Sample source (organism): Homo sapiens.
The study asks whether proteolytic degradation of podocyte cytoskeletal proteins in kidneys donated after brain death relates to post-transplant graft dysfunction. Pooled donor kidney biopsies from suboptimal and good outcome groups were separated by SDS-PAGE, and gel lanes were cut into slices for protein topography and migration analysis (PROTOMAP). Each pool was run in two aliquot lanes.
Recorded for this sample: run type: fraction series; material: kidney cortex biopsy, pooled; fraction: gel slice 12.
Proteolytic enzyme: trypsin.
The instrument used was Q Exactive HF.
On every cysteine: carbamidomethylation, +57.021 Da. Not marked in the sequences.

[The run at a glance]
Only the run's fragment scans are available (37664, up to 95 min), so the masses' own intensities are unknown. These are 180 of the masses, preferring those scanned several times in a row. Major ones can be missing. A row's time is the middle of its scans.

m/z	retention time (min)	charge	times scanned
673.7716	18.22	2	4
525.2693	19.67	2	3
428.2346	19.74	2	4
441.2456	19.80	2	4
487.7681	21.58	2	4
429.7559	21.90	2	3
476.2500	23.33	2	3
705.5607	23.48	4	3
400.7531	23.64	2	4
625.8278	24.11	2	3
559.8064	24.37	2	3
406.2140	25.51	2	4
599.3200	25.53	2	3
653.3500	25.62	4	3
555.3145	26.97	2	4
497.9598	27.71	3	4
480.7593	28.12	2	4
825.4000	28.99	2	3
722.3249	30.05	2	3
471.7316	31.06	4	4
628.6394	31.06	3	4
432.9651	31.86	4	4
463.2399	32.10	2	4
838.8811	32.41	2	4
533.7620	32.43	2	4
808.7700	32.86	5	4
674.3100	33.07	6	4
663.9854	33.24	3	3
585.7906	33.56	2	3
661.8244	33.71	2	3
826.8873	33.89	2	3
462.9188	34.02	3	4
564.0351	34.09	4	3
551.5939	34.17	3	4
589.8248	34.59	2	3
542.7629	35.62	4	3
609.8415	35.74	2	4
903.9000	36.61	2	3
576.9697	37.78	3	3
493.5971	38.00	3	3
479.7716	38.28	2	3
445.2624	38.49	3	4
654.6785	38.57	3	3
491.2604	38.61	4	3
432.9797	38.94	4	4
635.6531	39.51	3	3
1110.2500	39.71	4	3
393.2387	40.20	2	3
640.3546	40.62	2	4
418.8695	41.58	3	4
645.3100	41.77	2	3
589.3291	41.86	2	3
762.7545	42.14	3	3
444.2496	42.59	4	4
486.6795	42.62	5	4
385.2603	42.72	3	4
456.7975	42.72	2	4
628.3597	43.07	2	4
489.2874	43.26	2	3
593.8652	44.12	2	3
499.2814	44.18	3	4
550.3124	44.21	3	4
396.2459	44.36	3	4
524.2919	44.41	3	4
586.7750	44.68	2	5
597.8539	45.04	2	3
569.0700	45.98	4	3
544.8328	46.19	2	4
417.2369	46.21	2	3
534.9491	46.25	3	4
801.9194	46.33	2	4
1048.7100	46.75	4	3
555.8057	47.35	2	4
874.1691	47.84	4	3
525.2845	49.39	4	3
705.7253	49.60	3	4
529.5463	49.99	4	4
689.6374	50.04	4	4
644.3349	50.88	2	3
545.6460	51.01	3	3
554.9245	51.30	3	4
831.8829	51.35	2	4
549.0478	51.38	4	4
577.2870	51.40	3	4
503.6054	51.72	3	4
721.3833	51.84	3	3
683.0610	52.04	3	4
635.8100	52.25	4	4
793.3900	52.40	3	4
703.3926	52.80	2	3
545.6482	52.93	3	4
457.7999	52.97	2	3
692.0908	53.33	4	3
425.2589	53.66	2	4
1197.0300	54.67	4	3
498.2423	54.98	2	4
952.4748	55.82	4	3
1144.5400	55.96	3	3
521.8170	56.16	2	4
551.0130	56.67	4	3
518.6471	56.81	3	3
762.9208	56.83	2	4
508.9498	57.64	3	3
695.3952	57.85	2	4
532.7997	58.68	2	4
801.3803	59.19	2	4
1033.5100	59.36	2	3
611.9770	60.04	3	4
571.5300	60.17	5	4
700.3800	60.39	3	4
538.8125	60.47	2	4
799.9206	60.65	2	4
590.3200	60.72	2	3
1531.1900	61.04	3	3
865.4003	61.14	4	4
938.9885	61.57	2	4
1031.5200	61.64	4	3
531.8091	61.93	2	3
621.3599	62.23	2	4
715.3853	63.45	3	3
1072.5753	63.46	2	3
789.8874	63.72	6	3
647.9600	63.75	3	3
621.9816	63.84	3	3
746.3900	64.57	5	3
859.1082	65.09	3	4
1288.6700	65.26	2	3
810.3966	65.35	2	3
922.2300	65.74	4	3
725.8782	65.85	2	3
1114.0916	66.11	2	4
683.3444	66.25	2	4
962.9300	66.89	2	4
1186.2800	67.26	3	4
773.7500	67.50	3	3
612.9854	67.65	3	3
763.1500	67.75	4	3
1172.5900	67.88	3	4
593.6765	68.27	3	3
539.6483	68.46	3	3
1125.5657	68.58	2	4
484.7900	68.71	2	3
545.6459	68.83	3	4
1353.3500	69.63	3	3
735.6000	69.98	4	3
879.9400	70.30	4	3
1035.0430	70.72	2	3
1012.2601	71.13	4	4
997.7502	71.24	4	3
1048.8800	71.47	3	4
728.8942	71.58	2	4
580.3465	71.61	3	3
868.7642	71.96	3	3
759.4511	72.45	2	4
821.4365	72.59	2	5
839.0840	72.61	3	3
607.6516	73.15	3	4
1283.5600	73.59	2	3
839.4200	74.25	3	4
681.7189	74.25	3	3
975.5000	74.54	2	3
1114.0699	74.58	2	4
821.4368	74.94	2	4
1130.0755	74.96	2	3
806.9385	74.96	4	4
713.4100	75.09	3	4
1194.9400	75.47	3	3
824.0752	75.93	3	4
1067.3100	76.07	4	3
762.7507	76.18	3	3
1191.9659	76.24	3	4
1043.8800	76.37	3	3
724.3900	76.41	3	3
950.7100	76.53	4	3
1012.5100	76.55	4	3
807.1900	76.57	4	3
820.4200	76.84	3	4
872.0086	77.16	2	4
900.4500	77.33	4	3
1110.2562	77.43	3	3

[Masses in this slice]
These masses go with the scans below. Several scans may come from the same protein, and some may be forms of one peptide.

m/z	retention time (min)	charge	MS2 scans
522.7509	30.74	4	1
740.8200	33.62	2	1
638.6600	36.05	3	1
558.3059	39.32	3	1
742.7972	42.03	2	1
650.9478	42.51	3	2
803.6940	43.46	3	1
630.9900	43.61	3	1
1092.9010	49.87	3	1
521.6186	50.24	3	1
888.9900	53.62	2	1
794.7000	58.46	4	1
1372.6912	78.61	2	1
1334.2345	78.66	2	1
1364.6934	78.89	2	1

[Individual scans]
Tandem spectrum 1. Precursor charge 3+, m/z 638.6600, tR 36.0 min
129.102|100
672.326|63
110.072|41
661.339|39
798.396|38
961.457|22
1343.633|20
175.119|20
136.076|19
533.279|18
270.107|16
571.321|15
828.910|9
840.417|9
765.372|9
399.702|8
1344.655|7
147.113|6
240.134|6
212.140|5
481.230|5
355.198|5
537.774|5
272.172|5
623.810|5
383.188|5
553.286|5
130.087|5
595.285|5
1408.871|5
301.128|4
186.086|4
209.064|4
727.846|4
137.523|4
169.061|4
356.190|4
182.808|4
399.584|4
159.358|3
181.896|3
Assigned peaks:
175.119	y1 +R
533.279	y4 +TWA
661.339	y5 +Q
798.396	y6 +H
399.702	y6++
961.457	y7 +Y
481.230	y7++
537.774	y8++ +I
595.285	y9++ +D
1343.633	y11 +PG
672.326	y11++
828.910	y14++ +KGQ
571.321	b6
840.417	b9 +PGD
727.846	y12-NH3++
240.134	b3-H2O
186.086	int. GQ
270.107	int. PGD
301.128	int. YH
383.188	int. PGDI
110.072	immonium H
136.076	immonium Y
Proposed sequence: GSLKGQPGDIYHQTWAR
How sure: almost certain, 99%
Alternatives: -
Protein: Lysosomal acid glucosylceramidase (GBA1, P04062)

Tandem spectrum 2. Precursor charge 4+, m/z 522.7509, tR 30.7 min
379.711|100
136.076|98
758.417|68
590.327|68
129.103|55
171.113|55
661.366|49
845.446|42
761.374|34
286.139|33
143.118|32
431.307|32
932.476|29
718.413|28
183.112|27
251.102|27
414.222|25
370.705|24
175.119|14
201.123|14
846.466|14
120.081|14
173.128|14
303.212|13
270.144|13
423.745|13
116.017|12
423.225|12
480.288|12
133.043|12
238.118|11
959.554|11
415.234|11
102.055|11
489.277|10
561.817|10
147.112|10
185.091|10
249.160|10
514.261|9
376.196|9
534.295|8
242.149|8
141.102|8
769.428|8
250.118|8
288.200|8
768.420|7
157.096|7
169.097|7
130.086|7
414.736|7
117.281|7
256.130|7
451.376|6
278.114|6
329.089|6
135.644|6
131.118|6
Assigned peaks:
147.112	y1 +K
303.212	y2 +R
431.307	y3 +K
718.413	y6 +ATD
846.466	y7 +Q
423.745	y7++
959.554	y8 +I
480.288	y8++
561.817	y9++ +Y
171.113	b2 +VA
286.139	b3 +D
129.103	y1-H2O
130.086	y1-NH3
414.736	y7-H2O++
415.234	y7-NH3++
143.118	a2
102.055	immonium E
133.043	immonium C(cam)
136.076	immonium Y
Proposed sequence: VADYCENNYIQATDKRK
How sure: almost certain, 99%
Alternatives: -
Protein: Abl interactor 1 (ABI1, Q8IZP0)
Looks chimeric with: LSSPATLNSR, 2+, precursor 523.29. Ions: y1 175.119, b2 201.123, y4 489.277, y5 590.327, y7 758.417, y8 845.446, y9 932.476

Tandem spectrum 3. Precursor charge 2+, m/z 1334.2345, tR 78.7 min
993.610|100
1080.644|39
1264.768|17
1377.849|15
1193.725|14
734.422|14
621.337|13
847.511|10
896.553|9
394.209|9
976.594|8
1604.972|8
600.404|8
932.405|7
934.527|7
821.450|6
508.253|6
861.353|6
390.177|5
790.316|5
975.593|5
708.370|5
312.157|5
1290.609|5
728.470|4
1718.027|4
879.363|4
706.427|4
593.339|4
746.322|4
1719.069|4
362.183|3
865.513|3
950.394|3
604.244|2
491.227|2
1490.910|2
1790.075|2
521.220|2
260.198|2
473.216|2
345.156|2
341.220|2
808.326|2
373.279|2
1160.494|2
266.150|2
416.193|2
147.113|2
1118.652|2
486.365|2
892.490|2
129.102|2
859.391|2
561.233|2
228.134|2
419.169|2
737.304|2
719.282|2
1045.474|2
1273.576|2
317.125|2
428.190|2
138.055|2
Assigned peaks:
147.113	y1 +K
260.198	y2 +L
373.279	y3 +L
486.365	y4 +L
600.404	y5 +N
728.470	y6 +Q
896.553	y8 +PA
993.610	y9 +P
1080.644	y10 +S
1193.725	y11 +L
1264.768	y12 +A
1377.849	y13 +L
1490.910	y14 +I
1604.972	y15 +N
1718.027	y16 +L
390.177	b5
521.220	b6 +M
737.304	b8 +TD
808.326	b9 +A
879.363	b10 +A
950.394	b11 +A
1290.609	b14 +LNI
129.102	y1-H2O
976.594	y9-NH3
604.244	b7-H2O
719.282	b8-H2O
790.316	b9-H2O
861.353	b10-H2O
932.405	b11-H2O
1045.474	b12-H2O
1160.494	b13-NH3
1273.576	b14-NH3
362.183	a5
228.134	int. LN
266.150	int. PPA
317.125	int. GGAM
341.220	int. LNI
394.209	int. PPAQ
508.253	int. PPAQN
621.337	int. PPAQNL
Proposed sequence: GFGGAMTDAAALNILALSPPAQNLLLK
How sure: almost certain, 99%
Alternatives: -
Protein: Lysosomal acid glucosylceramidase (GBA1, P04062)

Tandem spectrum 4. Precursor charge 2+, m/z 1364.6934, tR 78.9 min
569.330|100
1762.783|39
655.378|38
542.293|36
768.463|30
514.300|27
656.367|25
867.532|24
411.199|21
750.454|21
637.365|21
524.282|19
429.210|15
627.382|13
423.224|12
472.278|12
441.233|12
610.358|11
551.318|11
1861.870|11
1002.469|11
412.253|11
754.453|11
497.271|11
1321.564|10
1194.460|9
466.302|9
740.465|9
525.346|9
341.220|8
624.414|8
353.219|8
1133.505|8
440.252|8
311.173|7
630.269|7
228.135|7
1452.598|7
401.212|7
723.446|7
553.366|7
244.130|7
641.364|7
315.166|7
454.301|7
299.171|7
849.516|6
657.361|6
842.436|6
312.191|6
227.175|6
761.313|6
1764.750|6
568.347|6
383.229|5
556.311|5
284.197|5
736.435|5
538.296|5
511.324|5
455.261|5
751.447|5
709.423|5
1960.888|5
Assigned peaks:
472.278	y4
569.330	y5 +P
656.367	y6 +S
842.436	y7 +W
1002.469	y8 +C
1133.505	y9 +M
1321.564	y11 +GM
1452.598	y12 +M
1762.783	y15 +PNV
1861.870	y16 +V
1960.888	y17 +V
244.130	b3 +SGV
315.166	b4 +A
429.210	b6 +GG
542.293	b7 +I
655.378	b8 +L
768.463	b9 +L
867.532	b10 +V
551.318	y5-H2O
411.199	b6-H2O
524.282	b7-H2O
637.365	b8-H2O
750.454	b9-H2O
849.516	b10-H2O
401.212	a6
514.300	a7
627.382	a8
740.465	a9
227.175	int. IL
228.135	int. GVA
284.197	int. GIL
299.171	int. AGGI
311.173	int. VPN
341.220	int. GGIL
423.224	int. PPLD
Proposed sequence: SGVAGGILLVVPNVMGMMCWSPPLDK
How sure: almost certain, 99%
Alternatives: -
Protein: Glutaminase kidney isoform, mitochondrial (GLS, O94925)

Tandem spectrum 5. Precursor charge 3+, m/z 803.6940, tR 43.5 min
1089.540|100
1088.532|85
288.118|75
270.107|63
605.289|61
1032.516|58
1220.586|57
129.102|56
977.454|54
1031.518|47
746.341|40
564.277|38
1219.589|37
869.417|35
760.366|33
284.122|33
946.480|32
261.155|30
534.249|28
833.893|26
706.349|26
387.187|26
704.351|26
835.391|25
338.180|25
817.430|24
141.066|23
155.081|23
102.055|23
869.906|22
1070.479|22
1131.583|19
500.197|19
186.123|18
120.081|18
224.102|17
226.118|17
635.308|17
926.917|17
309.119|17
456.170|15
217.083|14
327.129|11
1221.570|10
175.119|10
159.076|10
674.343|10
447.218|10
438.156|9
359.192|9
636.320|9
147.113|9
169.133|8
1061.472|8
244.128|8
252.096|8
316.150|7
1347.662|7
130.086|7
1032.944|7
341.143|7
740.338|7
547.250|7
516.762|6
Assigned peaks:
147.113	y1 +K
261.155	y2 +N
447.218	y4 +GE
534.249	y5 +S
605.289	y6 +A
704.351	y7 +V
817.430	y8 +L
946.480	y9 +E
1131.583	y11 +GK
1347.662	y13 +SE
674.343	y13++
760.366	y15++ +GN[+0.9840]
833.893	y16++ +F
869.417	y17++ +A
926.917	y18++ +D
977.454	y19++ +T
1070.479	y21++ +GE
746.341	y22+++ +P
270.107	b3 +DGP
327.129	b4 +G
456.170	b5 +E
129.102	y1-H2O
130.086	y1-NH3
244.128	y2-NH3
1061.472	y21-H2O++
252.096	b3-H2O
309.119	b4-H2O
438.156	b5-H2O
284.122	int. PGE
288.118	int. GET
341.143	int. GPGE
500.197	int. PGETD
102.055	immonium E
120.081	immonium F
Proposed sequence: DGPGETDAFGN[+0.9840]SEGKELVASGENK
How sure: almost certain, 98%
Alternatives: -
Protein: Glutaminase kidney isoform, mitochondrial (GLS, O94925)

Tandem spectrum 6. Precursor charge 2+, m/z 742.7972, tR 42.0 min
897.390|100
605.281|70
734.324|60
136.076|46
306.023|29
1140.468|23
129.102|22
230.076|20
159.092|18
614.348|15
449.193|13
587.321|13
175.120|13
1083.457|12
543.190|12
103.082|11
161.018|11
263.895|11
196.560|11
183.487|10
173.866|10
Assigned peaks:
175.120	y1 +R
449.193	y3 +CN
605.281	y5 +GV
734.324	y6 +E
897.390	y7 +Y
1083.457	y8 +W
1140.468	y9 +G
230.076	b2 +ND
136.076	immonium Y
159.092	immonium W
Proposed sequence: NDDGWYEGVCNR
How sure: almost certain, 99%
Alternatives: -
Protein: Abl interactor 1 (ABI1, Q8IZP0)

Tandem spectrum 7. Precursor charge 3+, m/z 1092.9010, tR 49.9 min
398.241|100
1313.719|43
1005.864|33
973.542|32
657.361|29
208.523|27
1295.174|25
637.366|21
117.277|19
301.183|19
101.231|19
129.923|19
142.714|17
Assigned peaks:
301.183	y3 +GPK
398.241	y4 +P
637.366	y7 +PAA
973.542	y11
1313.719	y15
657.361	y15++
1295.174	y27++
1005.864	y31+++
Proposed sequence: SSSPSEILQELGKGSTHPQPGVSPPAAPAAPGPK
How sure: about even, 60%
Alternatives: -
Protein: Glutaminase kidney isoform, mitochondrial (GLS, O94925), if the peptide is right

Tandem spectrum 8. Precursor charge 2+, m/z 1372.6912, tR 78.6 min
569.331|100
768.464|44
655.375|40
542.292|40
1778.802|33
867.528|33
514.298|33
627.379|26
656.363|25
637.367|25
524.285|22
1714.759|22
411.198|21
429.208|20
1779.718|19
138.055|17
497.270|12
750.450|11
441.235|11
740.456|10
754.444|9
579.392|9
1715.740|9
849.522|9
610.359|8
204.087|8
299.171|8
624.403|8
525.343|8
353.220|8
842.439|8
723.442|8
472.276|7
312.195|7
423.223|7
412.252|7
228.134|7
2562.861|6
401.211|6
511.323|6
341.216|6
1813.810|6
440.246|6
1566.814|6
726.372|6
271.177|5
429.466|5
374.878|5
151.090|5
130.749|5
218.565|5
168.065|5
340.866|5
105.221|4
Assigned peaks:
472.276	y4
569.331	y5 +P
656.363	y6 +S
842.439	y7 +W
429.208	b6
542.292	b7 +I
655.375	b8 +L
768.464	b9 +L
867.528	b10 +V
411.198	b6-H2O
524.285	b7-H2O
637.367	b8-H2O
750.450	b9-H2O
849.522	b10-H2O
401.211	a6
514.298	a7
627.379	a8
228.134	int. GVA
299.171	int. AGGI
341.216	int. GGIL
423.223	int. PPLD
Proposed sequence: SGVAGGILLVVPNVM[+15.9949]GMMCWSPPLDK
How sure: about even, 40%
Alternatives: SGVAGGILLVVPNVMGM[+15.9949]MCWSPPLDK (less likely, 25%); SGVAGGILLVVPNVMGMM[+15.9949]CWSPPLDK (less likely, 20%)
Protein: Glutaminase kidney isoform, mitochondrial (GLS, O94925)

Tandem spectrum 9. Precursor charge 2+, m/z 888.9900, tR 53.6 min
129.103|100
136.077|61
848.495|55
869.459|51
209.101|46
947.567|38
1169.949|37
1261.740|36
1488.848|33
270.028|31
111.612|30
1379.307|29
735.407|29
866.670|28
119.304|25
Assigned peaks:
735.407	y6
848.495	y7 +L
947.567	y8 +V
1261.740	y11 +SNI
1488.848	y13 +VQ
Proposed sequence: KCVQSNIVLLTQAFR
How sure: highly likely, 90%
Alternatives: -
Protein: Glutaminase kidney isoform, mitochondrial (GLS, O94925)

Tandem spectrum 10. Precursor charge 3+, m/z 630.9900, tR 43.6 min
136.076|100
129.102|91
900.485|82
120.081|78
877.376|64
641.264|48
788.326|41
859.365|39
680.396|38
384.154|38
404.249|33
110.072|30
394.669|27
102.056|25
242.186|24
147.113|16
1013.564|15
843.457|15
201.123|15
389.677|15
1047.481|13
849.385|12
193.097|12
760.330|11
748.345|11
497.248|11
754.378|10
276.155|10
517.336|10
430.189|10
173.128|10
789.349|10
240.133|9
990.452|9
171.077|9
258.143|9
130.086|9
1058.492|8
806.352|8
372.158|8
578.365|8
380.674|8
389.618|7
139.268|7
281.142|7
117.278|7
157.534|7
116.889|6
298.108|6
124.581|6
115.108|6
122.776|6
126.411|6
Assigned peaks:
147.113	y1 +K
276.155	y2 +E
404.249	y3 +K
517.336	y4 +L
680.396	y5 +Y
843.457	y6 +Y
900.485	y7 +G
1013.564	y8 +I
877.376	b8
990.452	b9 +I
1047.481	b10 +G
129.102	y1-H2O
130.086	y1-NH3
258.143	y2-H2O
641.264	b6-H2O
788.326	b7-H2O
394.669	b7-H2O++
859.365	b8-H2O
430.189	b8-H2O++
102.056	a1
849.385	a8
242.186	int. LK
384.154	int. GYY
120.081	immonium F
136.076	immonium Y
Proposed sequence: ESGDRNFAIGYYLKEK selected as M+1
How sure: almost certain, 99%
Alternatives: -
Protein: Glutaminase kidney isoform, mitochondrial (GLS, O94925)

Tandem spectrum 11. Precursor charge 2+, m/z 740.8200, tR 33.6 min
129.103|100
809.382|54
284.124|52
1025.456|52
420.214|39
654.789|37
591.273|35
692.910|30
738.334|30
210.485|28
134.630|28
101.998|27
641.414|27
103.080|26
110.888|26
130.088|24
Assigned peaks:
420.214	y4
591.273	y6 +GN
809.382	y8 +AF
1025.456	y10 +TD
654.789	y13++ +PGE
129.103	y1-H2O
130.088	y1-NH3
284.124	int. PGE
Proposed sequence: DGPGETDAFGNSEGK
How sure: highly likely, 90%
Alternatives: -
Protein: Glutaminase kidney isoform, mitochondrial (GLS, O94925)

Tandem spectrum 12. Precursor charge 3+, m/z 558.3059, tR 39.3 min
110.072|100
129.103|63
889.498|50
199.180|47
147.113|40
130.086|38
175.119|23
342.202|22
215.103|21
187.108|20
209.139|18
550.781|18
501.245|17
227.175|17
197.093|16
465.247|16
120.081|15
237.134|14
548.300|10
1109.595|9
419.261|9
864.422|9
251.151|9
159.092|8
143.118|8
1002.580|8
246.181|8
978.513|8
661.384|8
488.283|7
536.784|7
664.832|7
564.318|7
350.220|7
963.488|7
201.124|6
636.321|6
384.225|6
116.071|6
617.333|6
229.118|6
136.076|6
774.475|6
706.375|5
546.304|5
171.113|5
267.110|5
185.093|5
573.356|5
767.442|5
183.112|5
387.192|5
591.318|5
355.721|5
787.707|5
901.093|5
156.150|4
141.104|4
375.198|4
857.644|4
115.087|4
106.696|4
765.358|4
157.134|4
Assigned peaks:
147.113	y1 +K
246.181	y2 +V
573.356	y5 +VEV
767.442	y7 +GH
384.225	y7++
1109.595	y11
215.103	b2 +[+42.0106]-TA
465.247	b4 +LH
564.318	b5 +V
963.488	b10
550.781	b11++ +H
664.832	b13++ +VE
129.103	y1-H2O
130.086	y1-NH3
197.093	b2-H2O
546.304	b5-H2O
617.333	b6-H2O
116.071	a1
187.108	a2
143.118	int. VA-CO
171.113	int. VA
201.124	int. VE-CO
209.139	int. HV-CO
229.118	int. VE
237.134	int. HV
251.151	int. LH
350.220	int. LHV
110.072	immonium H
Proposed sequence: [+42.0106]-TALHVAAAEGHVEVVK
How sure: highly likely, 85%
Alternatives: -
Protein: Glutaminase kidney isoform, mitochondrial (GLS, O94925)

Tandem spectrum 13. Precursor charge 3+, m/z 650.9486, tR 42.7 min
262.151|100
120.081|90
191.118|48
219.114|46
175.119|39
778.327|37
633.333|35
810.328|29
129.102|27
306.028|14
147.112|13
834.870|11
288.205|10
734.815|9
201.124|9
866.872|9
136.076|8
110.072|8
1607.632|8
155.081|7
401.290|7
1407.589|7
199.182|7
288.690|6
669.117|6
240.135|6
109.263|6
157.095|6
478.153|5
Assigned peaks:
175.119	y1 +R
262.151	y2 +S
810.328	y13++
866.872	y14++ +L
219.114	b2 +FA
778.327	y13-CH4SO++
834.870	y14-CH4SO++
191.118	a2
201.124	int. LS
120.081	immonium F
136.076	immonium Y
Proposed sequence: FALSAM[+15.9949]DMEQRDYDSR
How sure: about even, 60%
Alternatives: FALSAMDM[+15.9949]EQRDYDSR (less likely, 30%)
Protein: Glutaminase kidney isoform, mitochondrial (GLS, O94925)

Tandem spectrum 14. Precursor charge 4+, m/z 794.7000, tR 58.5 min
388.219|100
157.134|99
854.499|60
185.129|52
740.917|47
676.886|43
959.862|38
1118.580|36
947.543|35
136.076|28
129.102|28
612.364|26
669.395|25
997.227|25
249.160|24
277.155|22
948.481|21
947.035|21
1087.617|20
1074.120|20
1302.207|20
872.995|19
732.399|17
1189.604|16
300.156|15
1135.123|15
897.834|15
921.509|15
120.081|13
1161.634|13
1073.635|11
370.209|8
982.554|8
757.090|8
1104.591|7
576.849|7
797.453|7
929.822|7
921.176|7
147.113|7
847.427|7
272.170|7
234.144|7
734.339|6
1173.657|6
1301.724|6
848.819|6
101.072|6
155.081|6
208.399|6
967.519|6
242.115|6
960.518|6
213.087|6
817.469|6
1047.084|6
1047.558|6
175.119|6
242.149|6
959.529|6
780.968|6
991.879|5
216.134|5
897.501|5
Assigned peaks:
147.113	y1 +K
234.144	y2 +S
388.219	y4 +PG
669.395	y7 +APL
897.501	y9 +LD
780.968	y15++
872.995	y17++ +PS
854.499	y25+++
921.176	y27+++ +AE
959.529	y28+++ +D
997.227	y29+++ +L
185.129	b2 +AI
1301.724	b13
797.453	b23+++
129.102	y1-H2O
216.134	y2-H2O
370.209	y4-H2O
242.149	y5-H2O++
157.134	a2
242.115	int. PGS
300.156	int. LDA
101.072	immonium Q
921.509	y27+++ isotope
959.862	y28+++ isotope
Proposed sequence: AILDAEPGPRPALQPSPSIRLPLDAPLPGSK selected as M+2
How sure: highly likely, 85%
Alternatives: -
Protein: TBC1 domain family member 10A (TBC1D10A, Q9BXI6)

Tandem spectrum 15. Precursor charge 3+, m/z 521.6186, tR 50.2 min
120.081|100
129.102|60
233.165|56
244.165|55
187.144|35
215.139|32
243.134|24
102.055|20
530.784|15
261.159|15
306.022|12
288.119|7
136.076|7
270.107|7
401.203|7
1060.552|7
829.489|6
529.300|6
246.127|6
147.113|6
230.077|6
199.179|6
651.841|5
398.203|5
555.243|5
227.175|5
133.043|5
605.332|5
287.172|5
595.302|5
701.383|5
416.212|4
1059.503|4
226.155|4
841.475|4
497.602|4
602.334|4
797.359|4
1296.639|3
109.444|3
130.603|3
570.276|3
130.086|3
Assigned peaks:
147.113	y1 +K
244.165	y2 +P
602.334	y5 +NPF
829.489	y7 +KV
1060.552	y9 +AC
530.784	y9++
595.302	y10++ +E
651.841	y11++ +L
261.159	b2 +FL
129.102	y1-H2O
130.086	y1-NH3
226.155	y2-H2O
233.165	a2
199.179	int. LL-CO
215.139	int. LE-CO
227.175	int. LL
243.134	int. LE
102.055	immonium E
120.081	immonium F
133.043	immonium C(cam)
Proposed sequence: FLLEACKVNPFPK
How sure: almost certain, 99%
Alternatives: -
Protein: Glutaminase kidney isoform, mitochondrial (GLS, O94925)

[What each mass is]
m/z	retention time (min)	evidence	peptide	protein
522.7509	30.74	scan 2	VADYCENNYIQATDKRK	ABI1
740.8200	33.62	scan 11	DGPGETDAFGNSEGK	GLS
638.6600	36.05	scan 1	GSLKGQPGDIYHQTWAR	GBA1
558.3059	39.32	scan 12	[+42.0106]-TALHVAAAEGHVEVVK	GLS
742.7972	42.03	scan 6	NDDGWYEGVCNR	ABI1
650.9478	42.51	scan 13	FALSAM[+15.9949]DMEQRDYDSR (site uncertain)	GLS
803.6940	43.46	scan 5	DGPGETDAFGN[+0.9840]SEGKELVASGENK	GLS
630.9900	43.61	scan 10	ESGDRNFAIGYYLKEK selected as M+1	GLS
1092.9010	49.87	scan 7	SSSPSEILQELGKGSTHPQPGVSPPAAPAAPGPK (uncertain)	GLS, if the peptide is right
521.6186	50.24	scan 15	FLLEACKVNPFPK	GLS
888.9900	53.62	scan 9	KCVQSNIVLLTQAFR	GLS
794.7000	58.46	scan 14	AILDAEPGPRPALQPSPSIRLPLDAPLPGSK selected as M+2	TBC1D10A
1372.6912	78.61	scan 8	SGVAGGILLVVPNVM[+15.9949]GMMCWSPPLDK (site uncertain)	GLS
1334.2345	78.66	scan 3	GFGGAMTDAAALNILALSPPAQNLLLK	GBA1
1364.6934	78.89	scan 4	SGVAGGILLVVPNVMGMMCWSPPLDK	GLS

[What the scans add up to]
- Scans 1 and 3: 2 peptides of Lysosomal acid glucosylceramidase (GBA1, P04062). These scans cover residues 119-145 and 234-250 of its 536 residues.
- Scans 2 and 6: 2 peptides of Abl interactor 1 (ABI1, Q8IZP0). These scans cover residues 29-45 and 479-490 of its 508 residues.
- Scans 4, 5, 8, 9, 10, 11, 12, 13 and 15: 8 peptides of Glutaminase kidney isoform, mitochondrial (GLS, O94925). These scans cover residues 107-130, 202-216, 383-398, 482-507 and 572-616 of its 669 residues. Scan 7 may belong here too.